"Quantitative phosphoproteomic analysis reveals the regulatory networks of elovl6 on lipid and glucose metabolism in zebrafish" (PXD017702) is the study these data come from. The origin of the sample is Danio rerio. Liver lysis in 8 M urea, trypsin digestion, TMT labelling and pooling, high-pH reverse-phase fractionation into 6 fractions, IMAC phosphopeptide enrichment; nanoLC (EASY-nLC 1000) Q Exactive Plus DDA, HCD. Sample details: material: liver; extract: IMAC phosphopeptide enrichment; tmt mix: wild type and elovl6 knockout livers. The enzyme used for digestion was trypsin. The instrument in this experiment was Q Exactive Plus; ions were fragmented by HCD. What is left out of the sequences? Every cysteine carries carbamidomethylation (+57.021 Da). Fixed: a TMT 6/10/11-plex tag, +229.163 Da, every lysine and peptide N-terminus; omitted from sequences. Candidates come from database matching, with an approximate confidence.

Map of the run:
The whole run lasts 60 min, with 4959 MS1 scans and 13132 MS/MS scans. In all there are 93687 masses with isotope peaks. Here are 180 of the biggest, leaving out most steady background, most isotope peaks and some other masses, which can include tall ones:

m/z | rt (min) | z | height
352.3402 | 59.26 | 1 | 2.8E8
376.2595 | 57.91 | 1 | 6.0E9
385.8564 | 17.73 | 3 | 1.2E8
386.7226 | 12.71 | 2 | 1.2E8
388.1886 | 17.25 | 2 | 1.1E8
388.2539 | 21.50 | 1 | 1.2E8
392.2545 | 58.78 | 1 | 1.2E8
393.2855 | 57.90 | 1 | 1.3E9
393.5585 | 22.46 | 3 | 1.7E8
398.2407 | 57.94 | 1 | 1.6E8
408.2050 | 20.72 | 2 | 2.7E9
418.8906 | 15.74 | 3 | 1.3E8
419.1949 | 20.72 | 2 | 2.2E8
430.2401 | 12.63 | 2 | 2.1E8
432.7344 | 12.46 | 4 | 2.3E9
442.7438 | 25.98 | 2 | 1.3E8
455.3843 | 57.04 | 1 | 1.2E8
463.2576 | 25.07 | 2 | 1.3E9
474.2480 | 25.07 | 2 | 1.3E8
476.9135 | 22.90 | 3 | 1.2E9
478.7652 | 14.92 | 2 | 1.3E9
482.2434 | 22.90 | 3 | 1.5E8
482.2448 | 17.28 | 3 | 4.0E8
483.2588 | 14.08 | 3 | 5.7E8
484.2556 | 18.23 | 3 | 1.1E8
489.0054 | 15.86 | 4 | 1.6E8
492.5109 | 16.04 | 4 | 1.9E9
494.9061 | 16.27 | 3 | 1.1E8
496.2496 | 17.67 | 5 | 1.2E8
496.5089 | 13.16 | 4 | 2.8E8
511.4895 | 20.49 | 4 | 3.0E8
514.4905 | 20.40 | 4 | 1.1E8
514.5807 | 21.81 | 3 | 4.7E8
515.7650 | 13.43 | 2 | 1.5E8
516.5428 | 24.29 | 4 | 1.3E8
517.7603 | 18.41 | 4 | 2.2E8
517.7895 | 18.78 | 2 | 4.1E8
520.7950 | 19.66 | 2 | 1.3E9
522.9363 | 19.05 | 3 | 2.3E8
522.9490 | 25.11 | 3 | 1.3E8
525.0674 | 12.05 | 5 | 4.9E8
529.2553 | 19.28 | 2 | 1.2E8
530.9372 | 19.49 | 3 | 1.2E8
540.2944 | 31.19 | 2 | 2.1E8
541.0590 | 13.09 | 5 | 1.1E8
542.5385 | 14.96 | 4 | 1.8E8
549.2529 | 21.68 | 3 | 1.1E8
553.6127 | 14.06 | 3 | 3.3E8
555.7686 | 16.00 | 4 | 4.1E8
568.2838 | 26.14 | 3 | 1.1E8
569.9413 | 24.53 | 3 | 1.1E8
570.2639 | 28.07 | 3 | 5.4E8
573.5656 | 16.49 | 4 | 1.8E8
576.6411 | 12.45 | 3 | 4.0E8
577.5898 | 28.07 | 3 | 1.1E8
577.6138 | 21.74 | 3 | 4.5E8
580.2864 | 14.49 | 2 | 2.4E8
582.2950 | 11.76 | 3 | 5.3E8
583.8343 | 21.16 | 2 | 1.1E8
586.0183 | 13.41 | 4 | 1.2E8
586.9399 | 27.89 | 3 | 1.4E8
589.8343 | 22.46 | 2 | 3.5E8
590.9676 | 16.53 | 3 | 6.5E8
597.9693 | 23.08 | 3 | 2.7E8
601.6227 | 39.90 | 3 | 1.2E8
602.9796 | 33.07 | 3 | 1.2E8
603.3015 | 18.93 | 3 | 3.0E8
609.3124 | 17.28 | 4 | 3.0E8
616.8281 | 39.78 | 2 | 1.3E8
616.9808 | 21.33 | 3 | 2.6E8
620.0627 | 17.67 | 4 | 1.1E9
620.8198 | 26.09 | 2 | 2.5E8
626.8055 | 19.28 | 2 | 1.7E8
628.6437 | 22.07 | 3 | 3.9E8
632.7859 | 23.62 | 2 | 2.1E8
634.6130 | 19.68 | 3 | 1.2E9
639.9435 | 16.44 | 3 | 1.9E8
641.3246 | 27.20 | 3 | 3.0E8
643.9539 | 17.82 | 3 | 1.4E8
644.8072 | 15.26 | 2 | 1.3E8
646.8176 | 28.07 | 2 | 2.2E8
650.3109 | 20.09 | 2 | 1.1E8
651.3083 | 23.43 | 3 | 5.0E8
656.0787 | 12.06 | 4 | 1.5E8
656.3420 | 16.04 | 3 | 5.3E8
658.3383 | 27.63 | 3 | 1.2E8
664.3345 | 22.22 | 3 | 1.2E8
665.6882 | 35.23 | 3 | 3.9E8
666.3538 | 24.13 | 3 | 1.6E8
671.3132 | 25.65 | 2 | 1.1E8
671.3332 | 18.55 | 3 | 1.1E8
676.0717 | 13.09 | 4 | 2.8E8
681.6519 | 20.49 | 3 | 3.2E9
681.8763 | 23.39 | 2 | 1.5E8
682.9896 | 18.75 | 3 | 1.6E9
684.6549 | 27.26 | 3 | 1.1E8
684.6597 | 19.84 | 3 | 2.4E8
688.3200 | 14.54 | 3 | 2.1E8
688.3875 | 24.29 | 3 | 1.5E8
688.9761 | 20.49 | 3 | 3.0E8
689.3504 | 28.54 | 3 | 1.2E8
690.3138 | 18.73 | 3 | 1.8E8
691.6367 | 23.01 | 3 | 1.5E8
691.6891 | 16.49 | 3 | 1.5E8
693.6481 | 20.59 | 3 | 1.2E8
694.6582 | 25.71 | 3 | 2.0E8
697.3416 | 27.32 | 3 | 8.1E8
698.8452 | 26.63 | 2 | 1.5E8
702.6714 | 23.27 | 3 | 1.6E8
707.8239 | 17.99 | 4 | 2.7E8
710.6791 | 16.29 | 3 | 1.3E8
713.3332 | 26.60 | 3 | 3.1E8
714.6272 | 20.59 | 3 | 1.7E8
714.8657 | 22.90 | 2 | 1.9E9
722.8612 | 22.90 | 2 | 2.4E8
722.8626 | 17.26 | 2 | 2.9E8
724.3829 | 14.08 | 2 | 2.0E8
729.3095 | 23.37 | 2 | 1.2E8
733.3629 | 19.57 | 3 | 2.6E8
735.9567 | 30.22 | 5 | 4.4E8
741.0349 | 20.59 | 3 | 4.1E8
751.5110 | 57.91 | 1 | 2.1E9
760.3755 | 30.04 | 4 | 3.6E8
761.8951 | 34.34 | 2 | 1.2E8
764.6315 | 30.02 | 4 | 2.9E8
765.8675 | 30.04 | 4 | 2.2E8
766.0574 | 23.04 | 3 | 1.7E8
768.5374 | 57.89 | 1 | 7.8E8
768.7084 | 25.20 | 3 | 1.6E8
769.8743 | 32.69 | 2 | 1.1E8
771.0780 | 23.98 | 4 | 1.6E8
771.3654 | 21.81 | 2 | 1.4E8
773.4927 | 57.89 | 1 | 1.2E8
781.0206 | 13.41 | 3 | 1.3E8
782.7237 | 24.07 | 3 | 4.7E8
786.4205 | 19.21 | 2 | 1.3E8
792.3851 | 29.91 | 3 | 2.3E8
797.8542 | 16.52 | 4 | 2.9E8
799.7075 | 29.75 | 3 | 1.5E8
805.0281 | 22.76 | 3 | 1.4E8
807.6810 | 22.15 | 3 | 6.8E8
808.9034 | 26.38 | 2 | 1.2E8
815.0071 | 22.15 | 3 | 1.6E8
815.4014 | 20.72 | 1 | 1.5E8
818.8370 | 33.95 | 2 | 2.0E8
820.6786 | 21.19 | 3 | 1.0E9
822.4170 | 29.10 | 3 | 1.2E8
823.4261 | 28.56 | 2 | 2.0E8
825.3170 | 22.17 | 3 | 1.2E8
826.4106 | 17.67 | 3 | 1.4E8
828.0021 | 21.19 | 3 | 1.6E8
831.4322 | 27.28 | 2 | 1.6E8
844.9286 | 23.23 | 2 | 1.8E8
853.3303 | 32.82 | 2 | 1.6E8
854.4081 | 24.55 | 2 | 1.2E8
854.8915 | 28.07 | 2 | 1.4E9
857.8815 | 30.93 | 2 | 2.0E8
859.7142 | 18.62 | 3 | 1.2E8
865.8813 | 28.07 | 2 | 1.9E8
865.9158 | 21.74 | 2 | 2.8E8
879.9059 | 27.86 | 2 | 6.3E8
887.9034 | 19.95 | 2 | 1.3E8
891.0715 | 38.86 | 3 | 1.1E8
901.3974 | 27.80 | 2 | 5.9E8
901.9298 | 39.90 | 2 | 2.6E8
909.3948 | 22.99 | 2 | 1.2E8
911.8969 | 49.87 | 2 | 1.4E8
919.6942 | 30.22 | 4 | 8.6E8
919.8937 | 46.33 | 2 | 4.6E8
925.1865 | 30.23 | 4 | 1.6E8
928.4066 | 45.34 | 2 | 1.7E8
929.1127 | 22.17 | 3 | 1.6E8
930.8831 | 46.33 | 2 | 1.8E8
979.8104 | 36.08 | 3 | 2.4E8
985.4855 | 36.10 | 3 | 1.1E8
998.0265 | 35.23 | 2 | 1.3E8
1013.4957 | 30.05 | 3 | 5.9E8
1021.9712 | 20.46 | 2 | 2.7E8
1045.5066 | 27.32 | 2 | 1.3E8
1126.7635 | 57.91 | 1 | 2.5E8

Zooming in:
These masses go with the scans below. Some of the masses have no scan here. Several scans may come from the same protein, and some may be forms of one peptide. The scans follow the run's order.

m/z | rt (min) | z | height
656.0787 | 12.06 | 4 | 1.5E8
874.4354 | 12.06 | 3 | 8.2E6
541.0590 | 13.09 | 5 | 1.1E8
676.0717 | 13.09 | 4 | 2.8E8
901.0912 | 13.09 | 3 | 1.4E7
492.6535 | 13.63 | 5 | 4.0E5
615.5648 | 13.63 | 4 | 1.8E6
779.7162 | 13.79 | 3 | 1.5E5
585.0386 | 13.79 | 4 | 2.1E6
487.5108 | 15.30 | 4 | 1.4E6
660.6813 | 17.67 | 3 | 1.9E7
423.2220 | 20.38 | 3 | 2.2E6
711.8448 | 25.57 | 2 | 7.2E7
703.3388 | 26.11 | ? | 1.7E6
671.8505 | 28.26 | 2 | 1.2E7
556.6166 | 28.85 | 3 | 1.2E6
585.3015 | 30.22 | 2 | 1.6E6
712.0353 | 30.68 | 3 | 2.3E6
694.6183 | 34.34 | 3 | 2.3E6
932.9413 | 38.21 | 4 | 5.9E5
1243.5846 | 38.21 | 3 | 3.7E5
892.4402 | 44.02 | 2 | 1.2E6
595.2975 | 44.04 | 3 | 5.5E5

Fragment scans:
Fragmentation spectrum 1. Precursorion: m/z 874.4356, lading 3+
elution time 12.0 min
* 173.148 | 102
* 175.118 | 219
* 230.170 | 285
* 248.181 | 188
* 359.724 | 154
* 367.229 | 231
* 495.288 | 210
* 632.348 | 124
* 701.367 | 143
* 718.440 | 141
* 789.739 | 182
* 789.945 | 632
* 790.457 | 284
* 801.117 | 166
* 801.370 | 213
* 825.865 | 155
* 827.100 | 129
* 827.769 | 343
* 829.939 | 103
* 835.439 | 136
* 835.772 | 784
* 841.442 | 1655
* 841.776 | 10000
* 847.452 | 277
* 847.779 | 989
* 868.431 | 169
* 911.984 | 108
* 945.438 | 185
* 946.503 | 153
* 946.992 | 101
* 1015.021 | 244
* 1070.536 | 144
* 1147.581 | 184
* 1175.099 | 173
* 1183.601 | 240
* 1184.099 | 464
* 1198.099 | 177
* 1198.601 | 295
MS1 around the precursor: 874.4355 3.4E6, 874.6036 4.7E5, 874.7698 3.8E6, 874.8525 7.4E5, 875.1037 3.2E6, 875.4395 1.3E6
Possible sequences:
1. HQHS[Phospho]EDKGSETEGKER | confident
Protein: Phosphatidate cytidylyltransferase (cds2, Q7SXP9)
Peaks accounted for:
175.118 → y(1)
230.170 → cleaved tag
359.724 → y(4)²⁺
367.229 → b(1)
495.288 → b(2)
632.348 → b(3)
701.367 → b(4)-H3PO4
718.440 → y(4)
789.945 → y(10)²⁺
841.776 → parent-H3PO4³⁺
847.452 → y(11)²⁺
868.431 → parent-H2O³⁺
911.984 → y(12)²⁺
945.438 → b(6)-H3PO4
1015.021 → y(14)-H3PO4²⁺
1147.581 → y(8)-NH3
1175.099 → b(15)-H3PO4²⁺

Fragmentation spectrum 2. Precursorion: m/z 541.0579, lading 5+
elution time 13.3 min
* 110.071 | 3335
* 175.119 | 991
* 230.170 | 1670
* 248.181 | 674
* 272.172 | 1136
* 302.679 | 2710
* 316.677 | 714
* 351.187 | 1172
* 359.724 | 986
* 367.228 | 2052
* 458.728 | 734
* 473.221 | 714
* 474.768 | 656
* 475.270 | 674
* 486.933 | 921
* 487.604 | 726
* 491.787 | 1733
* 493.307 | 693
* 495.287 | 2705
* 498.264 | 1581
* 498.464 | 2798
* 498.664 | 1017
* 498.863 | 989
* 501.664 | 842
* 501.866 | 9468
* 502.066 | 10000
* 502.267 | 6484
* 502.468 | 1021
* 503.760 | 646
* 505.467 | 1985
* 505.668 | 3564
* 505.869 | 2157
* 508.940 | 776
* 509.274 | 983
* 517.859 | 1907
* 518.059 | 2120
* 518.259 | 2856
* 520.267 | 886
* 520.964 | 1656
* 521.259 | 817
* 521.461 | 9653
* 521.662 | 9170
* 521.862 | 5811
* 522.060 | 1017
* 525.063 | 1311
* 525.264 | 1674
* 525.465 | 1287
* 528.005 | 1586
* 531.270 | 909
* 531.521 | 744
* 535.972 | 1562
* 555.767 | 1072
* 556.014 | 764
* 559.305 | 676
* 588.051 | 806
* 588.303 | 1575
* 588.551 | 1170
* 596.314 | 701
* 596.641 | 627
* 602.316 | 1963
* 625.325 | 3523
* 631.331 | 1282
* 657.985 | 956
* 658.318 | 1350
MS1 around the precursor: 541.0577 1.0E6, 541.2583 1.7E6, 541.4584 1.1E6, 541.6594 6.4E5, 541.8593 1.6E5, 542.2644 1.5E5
Relative to scan 1, this peptide measures about 79.97 Da heavier. Recurring here: that scan's b(1), b(2), y(1) and y(4)²⁺.
Possible sequences:
1. HQHS[Phospho]EDKGS[Phospho]ETEGKER | probable
2. HQHS[Phospho]EDKGSET[Phospho]EGKER | unlikely
Same sequence; the site is what is uncertain.
Protein: Phosphatidate cytidylyltransferase (cds2, Q7SXP9)
Peaks accounted for (top candidate):
110.071 → imm(H)
175.119 → y(1)
230.170 → cleaved tag
316.677 → b(3)²⁺
351.187 → b(4)-H3PO4²⁺
359.724 → y(4)²⁺
367.228 → b(1)
473.221 → b(6)-H3PO4²⁺
474.768 → y(6)²⁺
475.270 → y(6)²⁺ 13C
495.287 → b(2)
521.461 → parent-H3PO4⁵⁺
521.662 → parent-H3PO4⁵⁺ 13C
521.862 → parent-H3PO4⁵⁺ 13C2
522.060 → parent-H3PO4⁵⁺ 13C3
602.316 → y(9)-H3PO4²⁺

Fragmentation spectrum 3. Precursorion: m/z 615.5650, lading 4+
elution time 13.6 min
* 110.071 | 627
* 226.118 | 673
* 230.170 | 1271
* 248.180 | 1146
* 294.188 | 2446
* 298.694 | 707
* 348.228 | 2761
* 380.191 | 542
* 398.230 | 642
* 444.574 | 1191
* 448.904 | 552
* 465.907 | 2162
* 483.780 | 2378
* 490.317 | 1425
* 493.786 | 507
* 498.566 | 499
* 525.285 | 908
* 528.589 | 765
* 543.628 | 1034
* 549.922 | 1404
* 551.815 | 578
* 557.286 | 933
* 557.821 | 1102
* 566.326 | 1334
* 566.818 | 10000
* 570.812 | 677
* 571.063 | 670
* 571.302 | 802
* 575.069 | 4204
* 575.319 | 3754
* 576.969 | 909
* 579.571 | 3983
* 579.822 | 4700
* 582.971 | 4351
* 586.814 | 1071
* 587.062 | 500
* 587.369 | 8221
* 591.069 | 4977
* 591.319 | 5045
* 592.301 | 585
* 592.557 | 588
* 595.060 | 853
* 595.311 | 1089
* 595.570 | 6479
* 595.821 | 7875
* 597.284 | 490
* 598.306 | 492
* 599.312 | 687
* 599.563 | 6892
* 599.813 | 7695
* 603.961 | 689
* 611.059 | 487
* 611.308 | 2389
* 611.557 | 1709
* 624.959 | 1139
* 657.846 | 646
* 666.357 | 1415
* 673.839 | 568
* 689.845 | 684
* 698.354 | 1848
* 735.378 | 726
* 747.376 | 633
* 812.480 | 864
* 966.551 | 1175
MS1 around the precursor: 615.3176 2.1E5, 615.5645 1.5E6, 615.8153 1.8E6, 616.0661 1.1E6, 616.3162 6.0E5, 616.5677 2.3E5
Possible sequences:
1. RTHVM[Oxidation]QDGRS[Phospho]PGPQPGGK | probable
Protein: Interferon regulatory factor 2-binding protein 1 (irf2bp1, Q1LV17)
Peaks accounted for:
110.071 → imm(H)
230.170 → cleaved tag
294.188 → y(4)²⁺
380.191 → int PGPQ
398.230 → y(6)-NH3²⁺
483.780 → y(8)²⁺
490.317 → y(3)
498.566 → b(10)³⁺
549.922 → b(12)³⁺
557.286 → b(7)²⁺
587.369 → y(4)
591.069 → parent-H3PO4⁴⁺
591.319 → parent-H3PO4⁴⁺ 13C
599.563 → parent-CH4SO⁴⁺
599.813 → parent-CH4SO⁴⁺ 13C
611.059 → parent-H2O⁴⁺
611.308 → parent-NH3⁴⁺
611.557 → parent-NH3⁴⁺ 13C
624.959 → b(14)³⁺
673.839 → y(11)²⁺
698.354 → b(10)-H3PO4²⁺
812.480 → y(6)
966.551 → y(8)

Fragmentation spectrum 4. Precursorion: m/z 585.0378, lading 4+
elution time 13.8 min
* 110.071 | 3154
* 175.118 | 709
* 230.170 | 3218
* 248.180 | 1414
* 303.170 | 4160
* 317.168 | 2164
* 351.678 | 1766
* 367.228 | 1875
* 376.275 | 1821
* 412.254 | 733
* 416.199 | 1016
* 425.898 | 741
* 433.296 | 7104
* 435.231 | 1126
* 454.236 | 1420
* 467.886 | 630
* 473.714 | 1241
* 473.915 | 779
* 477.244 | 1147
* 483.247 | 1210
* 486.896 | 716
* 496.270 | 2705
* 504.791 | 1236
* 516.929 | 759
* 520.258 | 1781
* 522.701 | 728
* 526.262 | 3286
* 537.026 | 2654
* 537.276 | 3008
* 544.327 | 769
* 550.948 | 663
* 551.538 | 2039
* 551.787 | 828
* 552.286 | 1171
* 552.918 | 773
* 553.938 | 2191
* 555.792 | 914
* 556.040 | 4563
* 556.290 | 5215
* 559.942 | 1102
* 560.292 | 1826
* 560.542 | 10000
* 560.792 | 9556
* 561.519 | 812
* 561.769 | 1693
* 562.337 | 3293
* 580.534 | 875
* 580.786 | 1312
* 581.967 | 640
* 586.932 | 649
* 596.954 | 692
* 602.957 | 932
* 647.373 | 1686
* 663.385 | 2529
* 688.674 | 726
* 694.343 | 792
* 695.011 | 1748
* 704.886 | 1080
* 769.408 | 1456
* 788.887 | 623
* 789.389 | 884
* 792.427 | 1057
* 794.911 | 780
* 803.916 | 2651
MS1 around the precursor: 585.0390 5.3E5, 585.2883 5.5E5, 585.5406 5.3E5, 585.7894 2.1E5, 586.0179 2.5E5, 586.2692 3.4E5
Possible sequences:
1. HQ[Deamidated]HS[Phospho]EDKGSETEGK | probable
Protein: Phosphatidate cytidylyltransferase (cds2, Q7SXP9)
Peaks accounted for:
110.071 → imm(H)
230.170 → cleaved tag
317.168 → b(3)²⁺
351.678 → b(4)-H3PO4²⁺
367.228 → b(1)
376.275 → y(1)
416.199 → b(5)-H3PO4²⁺
433.296 → y(2)
467.886 → b(7)³⁺
473.714 → b(6)-H3PO4²⁺
486.896 → b(8)³⁺
496.270 → b(2)
522.701 → b(6)²⁺
544.327 → y(3)-H2O
560.542 → parent-H3PO4⁴⁺
560.792 → parent-H3PO4⁴⁺ 13C
562.337 → y(3)
580.534 → parent-H2O⁴⁺
580.786 → parent-H2O⁴⁺ 13C
647.373 → y(8)²⁺
663.385 → y(4)
704.886 → y(9)²⁺
769.408 → y(10)²⁺
788.887 → b(10)-H3PO4²⁺
789.389 → b(10)-H3PO4²⁺ 13C
792.427 → y(5)
803.916 → y(11)-H3PO4²⁺

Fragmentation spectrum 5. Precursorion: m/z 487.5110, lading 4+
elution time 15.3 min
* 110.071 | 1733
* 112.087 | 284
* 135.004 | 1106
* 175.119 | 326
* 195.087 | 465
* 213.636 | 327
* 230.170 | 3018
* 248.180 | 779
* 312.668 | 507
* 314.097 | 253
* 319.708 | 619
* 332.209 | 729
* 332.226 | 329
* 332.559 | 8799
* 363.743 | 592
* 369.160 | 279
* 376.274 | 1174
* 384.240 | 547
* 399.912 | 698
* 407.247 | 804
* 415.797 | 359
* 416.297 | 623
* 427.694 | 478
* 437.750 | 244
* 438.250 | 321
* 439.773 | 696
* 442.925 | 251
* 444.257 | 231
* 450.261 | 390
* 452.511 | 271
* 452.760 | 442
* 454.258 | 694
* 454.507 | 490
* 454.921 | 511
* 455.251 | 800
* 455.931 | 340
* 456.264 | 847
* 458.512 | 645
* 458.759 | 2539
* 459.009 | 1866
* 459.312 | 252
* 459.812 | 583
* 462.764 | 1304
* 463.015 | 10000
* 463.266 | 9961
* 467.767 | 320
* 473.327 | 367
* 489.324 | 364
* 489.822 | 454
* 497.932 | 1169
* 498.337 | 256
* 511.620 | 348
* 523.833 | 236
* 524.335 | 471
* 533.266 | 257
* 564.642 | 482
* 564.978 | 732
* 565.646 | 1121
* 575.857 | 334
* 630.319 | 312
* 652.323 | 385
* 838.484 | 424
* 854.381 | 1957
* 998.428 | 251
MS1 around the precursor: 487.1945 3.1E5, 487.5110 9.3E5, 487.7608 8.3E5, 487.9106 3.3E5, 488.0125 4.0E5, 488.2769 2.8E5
Possible sequences:
1. SHS[Phospho]ESDIRPRPK | possible
2. SHSES[Phospho]DIRPRPK | unlikely
3. S[Phospho]HSESDIRPRPK | unlikely
Same sequence; the site is what is uncertain.
Protein: Uncharacterized protein hyls1 isoform X1 (hyls1, A0A8M3AXF2)
Peaks accounted for (top candidate):
110.071 → imm(H)
112.087 → imm(R-NH3)
230.170 → cleaved tag
332.559 → y(6)³⁺
363.743 → y(4)²⁺
376.274 → y(1)
399.912 → y(8)³⁺
427.694 → b(6)-H3PO4²⁺
442.925 → y(9)³⁺
454.258 → b(2)
463.015 → parent-H3PO4⁴⁺
463.266 → parent-H3PO4⁴⁺ 13C
473.327 → y(2)
489.822 → y(6)-NH3²⁺
498.337 → y(6)²⁺
652.323 → b(4)-H3PO4
854.381 → b(6)-H3PO4

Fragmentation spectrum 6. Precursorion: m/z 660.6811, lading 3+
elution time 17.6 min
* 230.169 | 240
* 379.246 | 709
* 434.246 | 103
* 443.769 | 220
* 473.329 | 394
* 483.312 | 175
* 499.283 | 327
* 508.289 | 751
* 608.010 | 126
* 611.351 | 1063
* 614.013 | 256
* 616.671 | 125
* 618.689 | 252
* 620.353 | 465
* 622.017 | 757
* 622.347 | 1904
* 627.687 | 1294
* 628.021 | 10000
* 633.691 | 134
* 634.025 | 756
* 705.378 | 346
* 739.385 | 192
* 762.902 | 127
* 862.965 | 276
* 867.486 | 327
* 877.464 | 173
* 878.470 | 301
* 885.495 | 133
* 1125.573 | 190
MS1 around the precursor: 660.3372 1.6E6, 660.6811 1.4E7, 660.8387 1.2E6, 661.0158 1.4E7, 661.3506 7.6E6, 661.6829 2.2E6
Possible sequences:
1. SRPLS[Phospho]DEEQRPK | possible
2. S[Phospho]RPLSDEEQRPK | unlikely
Same sequence; the site is what is uncertain.
Protein: Histone-lysine N-methyltransferase 2C (kmt2d, A0A8M3B696)
Peaks accounted for (top candidate):
230.169 → cleaved tag
379.246 → y(4)²⁺
434.246 → b(6)-H3PO4²⁺
443.769 → y(5)²⁺
473.329 → y(2)
499.283 → y(6)-H2O²⁺
508.289 → y(6)²⁺
628.021 → parent-H3PO4³⁺
705.378 → b(10)-H3PO4²⁺
867.486 → b(6)-H3PO4
1125.573 → b(8)-H3PO4

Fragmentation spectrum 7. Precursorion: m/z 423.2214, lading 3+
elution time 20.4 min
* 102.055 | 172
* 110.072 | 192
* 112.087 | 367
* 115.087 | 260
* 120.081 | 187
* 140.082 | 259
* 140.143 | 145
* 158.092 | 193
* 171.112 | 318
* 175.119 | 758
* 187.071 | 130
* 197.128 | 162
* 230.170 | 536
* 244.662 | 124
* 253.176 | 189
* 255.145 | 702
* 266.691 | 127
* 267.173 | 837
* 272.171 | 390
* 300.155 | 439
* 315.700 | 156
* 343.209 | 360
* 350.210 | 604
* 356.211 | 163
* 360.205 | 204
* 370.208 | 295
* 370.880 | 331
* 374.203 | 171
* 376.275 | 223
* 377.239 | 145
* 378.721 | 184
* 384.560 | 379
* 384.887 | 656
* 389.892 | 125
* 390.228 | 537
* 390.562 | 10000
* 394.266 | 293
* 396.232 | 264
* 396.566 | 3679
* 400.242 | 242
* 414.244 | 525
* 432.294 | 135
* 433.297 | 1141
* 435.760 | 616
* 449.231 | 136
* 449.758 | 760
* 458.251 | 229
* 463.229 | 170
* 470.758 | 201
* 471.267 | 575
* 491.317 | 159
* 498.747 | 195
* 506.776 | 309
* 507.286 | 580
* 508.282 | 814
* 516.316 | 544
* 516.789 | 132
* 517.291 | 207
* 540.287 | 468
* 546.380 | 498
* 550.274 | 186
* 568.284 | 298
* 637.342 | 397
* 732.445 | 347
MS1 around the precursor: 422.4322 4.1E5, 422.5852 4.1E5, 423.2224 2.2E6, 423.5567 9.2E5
Possible sequences:
1. FRPS[Phospho]GAAPR | confident
Protein: 40S ribosomal protein S26 (rps26l, Q6PBZ2)
Peaks accounted for:
112.087 → imm(R-NH3)
120.081 → imm(F)
158.092 → y(1)-NH3
175.119 → y(1)
230.170 → cleaved tag
255.145 → y(2)-NH3
267.173 → b(2)²⁺
272.171 → y(2)
315.700 → b(3)²⁺
343.209 → y(3)
350.210 → b(4)-H3PO4²⁺
377.239 → b(1)
378.721 → b(5)-H3PO4²⁺
390.562 → parent-H3PO4³⁺
414.244 → y(4)
449.758 → b(7)-H3PO4²⁺
463.229 → b(6)²⁺
471.267 → y(5)
498.747 → b(7)²⁺
516.316 → b(2)-NH3
540.287 → y(6)-H3PO4
637.342 → y(7)-H3PO4

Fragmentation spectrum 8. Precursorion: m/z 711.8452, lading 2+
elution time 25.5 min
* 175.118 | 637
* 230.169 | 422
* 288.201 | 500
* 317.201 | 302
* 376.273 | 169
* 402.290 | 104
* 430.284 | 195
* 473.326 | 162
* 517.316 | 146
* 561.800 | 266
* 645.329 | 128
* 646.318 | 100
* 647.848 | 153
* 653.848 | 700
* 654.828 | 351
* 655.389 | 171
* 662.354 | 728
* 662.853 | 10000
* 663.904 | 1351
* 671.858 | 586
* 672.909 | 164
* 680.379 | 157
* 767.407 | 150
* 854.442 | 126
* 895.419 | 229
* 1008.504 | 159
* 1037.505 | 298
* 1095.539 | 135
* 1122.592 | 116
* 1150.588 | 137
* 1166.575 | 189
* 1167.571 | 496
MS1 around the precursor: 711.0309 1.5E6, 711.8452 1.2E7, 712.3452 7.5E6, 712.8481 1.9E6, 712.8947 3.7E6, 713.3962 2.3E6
Possible sequences:
1. RT[Phospho]ISSS[Phospho]ARR | unlikely
2. RTIS[Phospho]SS[Phospho]ARR | unlikely
Same sequence; the site is what is uncertain.
Protein: Cytochrome c oxidase subunit 7A2, mitochondrial (cox7a2a, Q504B4), if the peptide is right
Peaks accounted for (top candidate):
175.118 → y(1)
230.169 → cleaved tag
662.354 → b(3)-H2O
662.853 → parent-H3PO4²⁺
680.379 → b(3)
767.407 → b(4)
854.442 → b(5)
1150.588 → b(8)-H3PO4

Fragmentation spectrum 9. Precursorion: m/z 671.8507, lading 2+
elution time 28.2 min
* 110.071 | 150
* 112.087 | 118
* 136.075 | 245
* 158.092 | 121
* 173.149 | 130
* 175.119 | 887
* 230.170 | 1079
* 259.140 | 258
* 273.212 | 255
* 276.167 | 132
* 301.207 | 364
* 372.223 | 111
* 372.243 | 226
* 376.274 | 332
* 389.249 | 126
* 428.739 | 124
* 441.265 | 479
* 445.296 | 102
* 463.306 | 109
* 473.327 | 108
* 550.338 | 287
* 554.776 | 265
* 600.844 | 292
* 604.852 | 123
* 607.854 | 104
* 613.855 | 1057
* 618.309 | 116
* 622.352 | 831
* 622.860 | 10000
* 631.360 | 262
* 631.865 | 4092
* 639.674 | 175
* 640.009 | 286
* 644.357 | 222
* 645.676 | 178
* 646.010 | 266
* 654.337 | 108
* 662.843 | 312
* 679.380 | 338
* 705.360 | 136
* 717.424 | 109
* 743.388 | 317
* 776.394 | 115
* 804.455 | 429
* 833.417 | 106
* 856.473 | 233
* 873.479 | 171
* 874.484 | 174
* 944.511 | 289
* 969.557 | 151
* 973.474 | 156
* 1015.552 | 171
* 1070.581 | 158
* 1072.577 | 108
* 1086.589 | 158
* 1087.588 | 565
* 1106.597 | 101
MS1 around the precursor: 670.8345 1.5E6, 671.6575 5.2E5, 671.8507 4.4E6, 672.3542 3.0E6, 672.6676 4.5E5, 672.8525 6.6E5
Possible sequences:
1. AAS[Phospho]STNLLTR | confident
Protein: EMAP-like 3 (eml3, A0A1D5NSW6)
Peaks accounted for:
112.087 → imm(R-NH3)
158.092 → y(1)-NH3
175.119 → y(1)
230.170 → cleaved tag
259.140 → y(2)-NH3
273.212 → a(1)
276.167 → y(2)
301.207 → b(1)
372.223 → y(3)-NH3
372.243 → b(2)
389.249 → y(3)
441.265 → b(3)-H3PO4
622.860 → parent-H3PO4²⁺
662.843 → parent-H2O²⁺
717.424 → y(6)
743.388 → b(6)-H3PO4
804.455 → y(7)
856.473 → b(7)-H3PO4
873.479 → y(8)-H3PO4
874.484 → y(8)-H3PO4 13C
944.511 → y(9)-H3PO4
969.557 → b(8)-H3PO4

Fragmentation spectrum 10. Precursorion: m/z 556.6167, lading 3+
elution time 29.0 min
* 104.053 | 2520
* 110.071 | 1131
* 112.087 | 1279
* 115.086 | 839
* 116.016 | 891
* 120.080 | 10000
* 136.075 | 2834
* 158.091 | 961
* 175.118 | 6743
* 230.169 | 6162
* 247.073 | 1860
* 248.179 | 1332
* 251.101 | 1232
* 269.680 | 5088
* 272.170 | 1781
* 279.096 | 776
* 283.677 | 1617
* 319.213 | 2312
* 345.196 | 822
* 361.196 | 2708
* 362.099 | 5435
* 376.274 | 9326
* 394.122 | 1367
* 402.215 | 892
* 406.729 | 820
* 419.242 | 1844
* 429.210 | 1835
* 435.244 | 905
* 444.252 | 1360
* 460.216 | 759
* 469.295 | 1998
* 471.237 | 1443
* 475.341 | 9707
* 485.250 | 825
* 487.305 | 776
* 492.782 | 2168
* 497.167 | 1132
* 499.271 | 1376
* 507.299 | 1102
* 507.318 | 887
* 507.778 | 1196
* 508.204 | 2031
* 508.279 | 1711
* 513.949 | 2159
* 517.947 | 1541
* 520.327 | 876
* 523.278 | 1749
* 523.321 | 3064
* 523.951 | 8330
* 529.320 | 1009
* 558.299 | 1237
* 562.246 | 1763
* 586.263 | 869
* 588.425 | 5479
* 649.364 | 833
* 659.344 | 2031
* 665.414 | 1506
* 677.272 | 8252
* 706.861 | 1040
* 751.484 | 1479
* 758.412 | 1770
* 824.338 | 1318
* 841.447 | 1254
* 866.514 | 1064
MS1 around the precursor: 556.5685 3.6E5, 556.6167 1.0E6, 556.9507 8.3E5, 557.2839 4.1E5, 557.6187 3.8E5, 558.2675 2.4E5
Possible sequences:
1. VAS[Phospho]PVM[Oxidation]VTNPATR | confident
Protein: Host cell factor 1 (hcfc1b, A0A8M9PQY4)
Peaks accounted for:
104.053 → imm(M)
112.087 → imm(R-NH3)
158.091 → y(1)-NH3
175.118 → y(1)
230.169 → cleaved tag
444.252 → y(4)
469.295 → b(3)-H3PO4
523.951 → parent-H3PO4³⁺
558.299 → y(5)
659.344 → y(6)
665.414 → b(5)-H3PO4
758.412 → y(7)
841.447 → y(8)-CH4SO

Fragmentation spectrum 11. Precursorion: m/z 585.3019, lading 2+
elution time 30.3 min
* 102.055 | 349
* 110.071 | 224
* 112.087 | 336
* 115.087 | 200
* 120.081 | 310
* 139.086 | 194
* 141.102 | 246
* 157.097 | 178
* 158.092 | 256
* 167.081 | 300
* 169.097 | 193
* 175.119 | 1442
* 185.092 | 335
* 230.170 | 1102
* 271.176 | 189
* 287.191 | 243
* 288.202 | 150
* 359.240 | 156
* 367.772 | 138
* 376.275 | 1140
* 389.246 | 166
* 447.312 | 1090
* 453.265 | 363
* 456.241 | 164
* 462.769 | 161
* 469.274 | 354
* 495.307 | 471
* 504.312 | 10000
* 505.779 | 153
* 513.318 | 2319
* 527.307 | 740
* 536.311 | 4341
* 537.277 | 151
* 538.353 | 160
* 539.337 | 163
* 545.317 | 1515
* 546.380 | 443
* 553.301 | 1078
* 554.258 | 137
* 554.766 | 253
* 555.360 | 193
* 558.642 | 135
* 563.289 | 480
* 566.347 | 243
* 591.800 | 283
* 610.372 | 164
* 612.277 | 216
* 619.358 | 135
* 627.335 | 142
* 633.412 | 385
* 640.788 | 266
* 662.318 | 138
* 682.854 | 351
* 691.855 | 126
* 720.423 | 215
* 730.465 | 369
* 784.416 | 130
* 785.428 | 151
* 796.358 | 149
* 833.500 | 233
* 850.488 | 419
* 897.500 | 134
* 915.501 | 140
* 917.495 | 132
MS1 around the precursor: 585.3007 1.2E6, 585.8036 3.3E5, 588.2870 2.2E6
Possible sequences:
1. GPS[Phospho]LM[Oxidation]ALR | confident
Protein: non-specific serine/threonine protein kinase (taok2a, A0A8M3AQT9)
Peaks accounted for:
112.087 → imm(R-NH3)
158.092 → y(1)-NH3
175.119 → y(1)
230.170 → cleaved tag
271.176 → y(2)-NH3
287.191 → b(1)
288.202 → y(2)
359.240 → y(3)
453.265 → b(3)-H3PO4
536.311 → parent-H3PO4²⁺
553.301 → parent-CH4SO²⁺
555.360 → y(5)-CH4SO
566.347 → b(4)-H3PO4
619.358 → y(5)
784.416 → b(6)-H3PO4
785.428 → y(7)-H3PO4
897.500 → b(7)-H3PO4

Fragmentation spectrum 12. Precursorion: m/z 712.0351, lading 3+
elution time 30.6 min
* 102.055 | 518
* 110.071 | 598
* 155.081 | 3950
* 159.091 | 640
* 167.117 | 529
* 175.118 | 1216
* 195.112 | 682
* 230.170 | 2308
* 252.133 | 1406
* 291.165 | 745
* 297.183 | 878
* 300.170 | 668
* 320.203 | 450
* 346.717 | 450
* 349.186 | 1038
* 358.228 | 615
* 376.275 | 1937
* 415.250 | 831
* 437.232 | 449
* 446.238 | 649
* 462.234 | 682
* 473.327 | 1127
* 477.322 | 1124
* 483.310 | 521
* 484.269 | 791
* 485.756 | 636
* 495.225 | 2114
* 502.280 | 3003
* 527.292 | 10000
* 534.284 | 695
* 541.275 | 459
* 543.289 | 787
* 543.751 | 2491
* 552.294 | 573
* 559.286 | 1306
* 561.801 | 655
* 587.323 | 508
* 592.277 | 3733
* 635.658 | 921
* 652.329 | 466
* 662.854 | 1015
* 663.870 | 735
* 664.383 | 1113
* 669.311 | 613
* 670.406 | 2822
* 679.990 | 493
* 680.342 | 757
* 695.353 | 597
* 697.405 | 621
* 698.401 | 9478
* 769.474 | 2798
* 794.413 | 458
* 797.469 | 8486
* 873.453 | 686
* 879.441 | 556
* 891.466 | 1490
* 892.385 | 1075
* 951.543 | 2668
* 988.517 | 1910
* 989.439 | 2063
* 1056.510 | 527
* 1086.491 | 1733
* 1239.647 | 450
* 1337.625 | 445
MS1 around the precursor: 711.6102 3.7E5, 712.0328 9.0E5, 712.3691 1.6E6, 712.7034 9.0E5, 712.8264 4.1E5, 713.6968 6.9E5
Possible sequences:
1. GQSPVVPGPPPPST[Phospho]PPSAR | likely
2. GQSPVVPGPPPPS[Phospho]TPPSAR | unlikely
Same sequence; the site is what is uncertain.
Protein: PH domain leucine-rich repeat-containing protein phosphatase 2 (phlpp2, A0AC58G1P3)
Peaks accounted for (top candidate):
155.081 → int PG
167.117 → int PP-CO
175.118 → y(1)
195.112 → int PP
230.170 → cleaved tag
252.133 → int PGP
349.186 → y(7)-H3PO4²⁺
415.250 → b(2)
446.238 → y(9)-H3PO4²⁺
484.269 → b(3)-H2O
495.225 → y(9)²⁺
502.280 → b(3)
527.292 → y(5)
543.289 → y(11)-H3PO4²⁺
543.751 → y(10)²⁺
592.277 → y(11)²⁺
669.311 → y(13)²⁺
670.406 → a(5)
698.401 → b(5)
769.474 → a(6)
794.413 → y(8)-H3PO4
797.469 → b(6)
891.466 → y(9)-H3PO4
892.385 → y(8)
951.543 → b(8)
988.517 → y(10)-H3PO4
989.439 → y(9)
1086.491 → y(10)
1239.647 → y(13)-H3PO4
1337.625 → y(13)

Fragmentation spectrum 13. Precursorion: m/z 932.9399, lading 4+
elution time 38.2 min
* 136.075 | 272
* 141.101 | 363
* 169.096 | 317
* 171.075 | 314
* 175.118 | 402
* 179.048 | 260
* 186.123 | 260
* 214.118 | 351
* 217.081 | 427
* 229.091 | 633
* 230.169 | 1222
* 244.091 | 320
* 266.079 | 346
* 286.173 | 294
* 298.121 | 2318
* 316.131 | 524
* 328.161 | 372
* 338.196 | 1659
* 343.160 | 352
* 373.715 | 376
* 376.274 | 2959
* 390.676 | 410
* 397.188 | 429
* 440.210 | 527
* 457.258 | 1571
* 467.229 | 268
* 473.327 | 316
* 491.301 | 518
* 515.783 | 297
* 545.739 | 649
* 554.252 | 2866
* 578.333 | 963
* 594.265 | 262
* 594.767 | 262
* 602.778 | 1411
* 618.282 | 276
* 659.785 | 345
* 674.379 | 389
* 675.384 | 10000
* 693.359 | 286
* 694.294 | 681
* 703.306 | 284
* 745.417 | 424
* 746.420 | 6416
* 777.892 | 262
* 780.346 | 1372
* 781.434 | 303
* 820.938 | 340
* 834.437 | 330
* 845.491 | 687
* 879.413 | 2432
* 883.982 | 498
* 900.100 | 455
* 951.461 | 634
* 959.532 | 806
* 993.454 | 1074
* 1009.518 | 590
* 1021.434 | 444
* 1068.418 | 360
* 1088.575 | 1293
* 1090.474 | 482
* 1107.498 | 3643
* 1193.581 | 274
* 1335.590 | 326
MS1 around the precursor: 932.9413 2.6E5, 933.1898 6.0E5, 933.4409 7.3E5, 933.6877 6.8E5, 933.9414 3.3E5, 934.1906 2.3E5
Possible sequences:
1. ASS[Phospho]PQVNNPMSVTSADTDTTNNVENVAPSDK | likely
2. AS[Phospho]SPQVNNPMSVTSADTDTTNNVENVAPSDK | unlikely
Same sequence; the site is what is uncertain.
Protein: E3 ubiquitin-protein ligase (dtx3lb.2, X1WG91)
Peaks accounted for (top candidate):
141.101 → int AP-CO
169.096 → int AP
186.123 → int VN-CO
214.118 → int VN
217.081 → int DT
229.091 → int NN
230.169 → cleaved tag
244.091 → int EN
298.121 → int PMS-H2O
316.131 → int PMS
328.161 → int VNN
338.196 → y(4)²⁺
343.160 → int NVE
373.715 → y(5)²⁺
376.274 → y(1)
457.258 → b(3)-H3PO4
491.301 → y(2)
578.333 → y(3)
675.384 → y(4)
746.420 → y(5)
780.346 → b(5)
781.434 → b(6)-H3PO4
845.491 → y(6)
879.413 → b(6)
959.532 → y(7)
993.454 → b(7)
1009.518 → b(8)-H3PO4
1088.575 → y(8)
1090.474 → b(8)-NH3
1107.498 → b(8)
1335.590 → b(10)

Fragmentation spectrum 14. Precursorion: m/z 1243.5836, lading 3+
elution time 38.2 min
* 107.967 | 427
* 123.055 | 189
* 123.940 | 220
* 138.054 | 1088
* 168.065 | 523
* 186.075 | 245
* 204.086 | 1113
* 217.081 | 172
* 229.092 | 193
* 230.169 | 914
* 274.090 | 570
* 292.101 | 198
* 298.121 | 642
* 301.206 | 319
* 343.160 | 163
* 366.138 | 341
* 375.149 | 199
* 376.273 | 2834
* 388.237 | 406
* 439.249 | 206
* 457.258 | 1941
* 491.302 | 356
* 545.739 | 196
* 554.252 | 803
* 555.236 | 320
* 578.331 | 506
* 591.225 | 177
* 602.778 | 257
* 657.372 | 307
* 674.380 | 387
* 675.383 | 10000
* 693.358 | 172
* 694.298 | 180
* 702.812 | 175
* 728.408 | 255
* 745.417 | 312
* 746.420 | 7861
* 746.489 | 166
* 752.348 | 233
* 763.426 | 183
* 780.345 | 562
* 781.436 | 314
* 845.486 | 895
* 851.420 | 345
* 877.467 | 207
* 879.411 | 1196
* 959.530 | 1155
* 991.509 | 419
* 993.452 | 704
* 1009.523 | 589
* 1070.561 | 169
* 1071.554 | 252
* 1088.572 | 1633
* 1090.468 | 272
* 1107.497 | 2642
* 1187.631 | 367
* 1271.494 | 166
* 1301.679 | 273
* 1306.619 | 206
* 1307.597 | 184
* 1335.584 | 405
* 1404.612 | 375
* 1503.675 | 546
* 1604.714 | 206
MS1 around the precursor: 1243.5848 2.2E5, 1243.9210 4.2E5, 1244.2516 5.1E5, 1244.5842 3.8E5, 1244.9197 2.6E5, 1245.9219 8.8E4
Possible sequences:
1. ASS[Phospho]PQVNNPMSVTSADTDTTNNVENVAPSDK | confident
Protein: E3 ubiquitin-protein ligase (dtx3lb.2, X1WG91)
Peaks accounted for:
217.081 → int DT
229.092 → int NN
230.169 → cleaved tag
301.206 → b(1)
343.160 → int NVE
375.149 → int TSAD
376.273 → y(1)
388.237 → b(2)
457.258 → b(3)-H3PO4
491.302 → y(2)
555.236 → b(3)
578.331 → y(3)
657.372 → y(4)-H2O
675.383 → y(4)
728.408 → y(5)-H2O
746.420 → y(5)
752.348 → a(5)
780.345 → b(5)
781.436 → b(6)-H3PO4
845.486 → y(6)
851.420 → a(6)
879.411 → b(6)
959.530 → y(7)
993.452 → b(7)
1009.523 → b(8)-H3PO4
1070.561 → y(8)-H2O
1071.554 → y(8)-NH3
1088.572 → y(8)
1090.468 → b(8)-NH3
1107.497 → b(8)
1187.631 → y(9)
1301.679 → y(10)
1307.597 → a(10)
1335.584 → b(10)
1404.612 → b(11)-H2O
1503.675 → b(12)-H2O
1604.714 → b(13)-H2O

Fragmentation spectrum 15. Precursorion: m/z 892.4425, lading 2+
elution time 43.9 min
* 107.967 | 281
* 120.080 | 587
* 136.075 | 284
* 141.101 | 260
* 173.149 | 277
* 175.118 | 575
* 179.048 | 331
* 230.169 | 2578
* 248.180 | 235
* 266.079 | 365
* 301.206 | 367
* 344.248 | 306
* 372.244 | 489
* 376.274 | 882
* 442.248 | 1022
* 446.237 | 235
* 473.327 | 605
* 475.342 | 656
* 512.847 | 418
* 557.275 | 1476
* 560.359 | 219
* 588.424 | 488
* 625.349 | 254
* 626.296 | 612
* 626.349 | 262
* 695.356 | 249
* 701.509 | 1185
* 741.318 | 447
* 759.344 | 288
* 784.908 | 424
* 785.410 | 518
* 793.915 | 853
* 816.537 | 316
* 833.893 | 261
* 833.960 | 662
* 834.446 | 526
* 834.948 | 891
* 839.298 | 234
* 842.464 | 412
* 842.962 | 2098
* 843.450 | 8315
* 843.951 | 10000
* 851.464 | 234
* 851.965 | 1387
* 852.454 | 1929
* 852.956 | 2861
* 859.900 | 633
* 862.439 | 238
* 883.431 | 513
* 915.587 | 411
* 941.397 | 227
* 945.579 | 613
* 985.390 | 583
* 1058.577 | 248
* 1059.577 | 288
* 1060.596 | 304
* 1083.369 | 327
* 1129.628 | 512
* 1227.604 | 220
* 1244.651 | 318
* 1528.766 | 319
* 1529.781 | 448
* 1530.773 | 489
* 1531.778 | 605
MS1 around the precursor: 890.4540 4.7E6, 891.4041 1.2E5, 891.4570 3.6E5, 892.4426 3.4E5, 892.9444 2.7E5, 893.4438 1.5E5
Possible sequences:
1. PDDS[Phospho]DEDLLKV | confident
Protein: Cation-independent mannose 6-phosphate receptor (igf2r, Q2TTK0)
Peaks accounted for:
230.169 → cleaved tag
442.248 → b(2)
475.342 → y(2)
557.275 → b(3)
588.424 → y(3)
626.296 → b(4)-H3PO4
701.509 → y(4)
741.318 → b(5)-H3PO4
784.908 → b(10)-H3PO4²⁺
785.410 → b(10)-H3PO4²⁺ 13C
816.537 → y(5)
833.893 → b(10)²⁺
839.298 → b(5)
843.450 → parent-H3PO4²⁺
843.951 → parent-H3PO4²⁺ 13C
883.431 → parent-H2O²⁺
945.579 → y(6)
985.390 → b(7)-H3PO4
1060.596 → y(7)
1083.369 → b(7)
1129.628 → y(8)-H3PO4
1227.604 → y(8)
1244.651 → y(9)-H3PO4

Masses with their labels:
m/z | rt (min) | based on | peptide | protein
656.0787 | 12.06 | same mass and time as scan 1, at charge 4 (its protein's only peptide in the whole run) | HQHS[Phospho]EDKGSETEGKER | cds2 (rests on one peptide)
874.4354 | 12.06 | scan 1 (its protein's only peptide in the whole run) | HQHS[Phospho]EDKGSETEGKER | cds2 (rests on one peptide)
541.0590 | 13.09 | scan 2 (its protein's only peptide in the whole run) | HQHS[Phospho]EDKGS[Phospho]ETEGKER (site uncertain) | cds2 (rests on one peptide)
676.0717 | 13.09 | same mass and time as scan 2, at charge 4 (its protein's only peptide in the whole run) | HQHS[Phospho]EDKGS[Phospho]ETEGKER (site uncertain) | cds2 (rests on one peptide)
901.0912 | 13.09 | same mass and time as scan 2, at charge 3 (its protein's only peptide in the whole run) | HQHS[Phospho]EDKGS[Phospho]ETEGKER (site uncertain) | cds2 (rests on one peptide)
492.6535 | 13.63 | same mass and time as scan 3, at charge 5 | RTHVM[Oxidation]QDGRS[Phospho]PGPQPGGK | irf2bp1
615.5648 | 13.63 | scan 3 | RTHVM[Oxidation]QDGRS[Phospho]PGPQPGGK | irf2bp1
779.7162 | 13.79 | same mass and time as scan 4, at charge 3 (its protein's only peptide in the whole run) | HQ[Deamidated]HS[Phospho]EDKGSETEGK | cds2 (rests on one peptide)
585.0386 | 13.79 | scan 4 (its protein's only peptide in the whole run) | HQ[Deamidated]HS[Phospho]EDKGSETEGK | cds2 (rests on one peptide)
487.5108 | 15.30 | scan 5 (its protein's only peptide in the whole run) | SHS[Phospho]ESDIRPRPK (site uncertain) | hyls1 (rests on one peptide)
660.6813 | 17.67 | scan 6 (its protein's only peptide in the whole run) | SRPLS[Phospho]DEEQRPK (site uncertain) | kmt2d (rests on one peptide)
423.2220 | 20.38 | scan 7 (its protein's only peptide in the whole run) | FRPS[Phospho]GAAPR | rps26l (rests on one peptide)
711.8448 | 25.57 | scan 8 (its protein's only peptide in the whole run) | RT[Phospho]ISSS[Phospho]ARR (only a guess) | cox7a2a, if the peptide is right (rests on one peptide)
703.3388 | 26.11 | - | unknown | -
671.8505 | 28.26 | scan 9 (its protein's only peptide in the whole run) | AAS[Phospho]STNLLTR | eml3 (rests on one peptide)
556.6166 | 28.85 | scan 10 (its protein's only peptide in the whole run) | VAS[Phospho]PVM[Oxidation]VTNPATR | hcfc1b (rests on one peptide)
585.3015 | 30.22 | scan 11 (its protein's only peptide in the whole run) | GPS[Phospho]LM[Oxidation]ALR | taok2a (rests on one peptide)
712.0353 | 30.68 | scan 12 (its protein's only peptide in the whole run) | GQSPVVPGPPPPST[Phospho]PPSAR (site uncertain) | phlpp2 (rests on one peptide)
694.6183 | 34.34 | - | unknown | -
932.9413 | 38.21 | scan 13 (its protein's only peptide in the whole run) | ASS[Phospho]PQVNNPMSVTSADTDTTNNVENVAPSDK (site uncertain) | dtx3lb.2 (rests on one peptide)
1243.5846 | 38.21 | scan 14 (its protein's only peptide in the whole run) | ASS[Phospho]PQVNNPMSVTSADTDTTNNVENVAPSDK | dtx3lb.2 (rests on one peptide)
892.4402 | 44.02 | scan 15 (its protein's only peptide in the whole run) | PDDS[Phospho]DEDLLKV | igf2r (rests on one peptide)
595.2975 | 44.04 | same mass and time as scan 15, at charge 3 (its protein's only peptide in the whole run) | PDDS[Phospho]DEDLLKV | igf2r (rests on one peptide)

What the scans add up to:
- Scans 1, 2 and 4: 2 peptides of Phosphatidate cytidylyltransferase (cds2, Q7SXP9). These scans cover residues 16-31 of its 444 residues.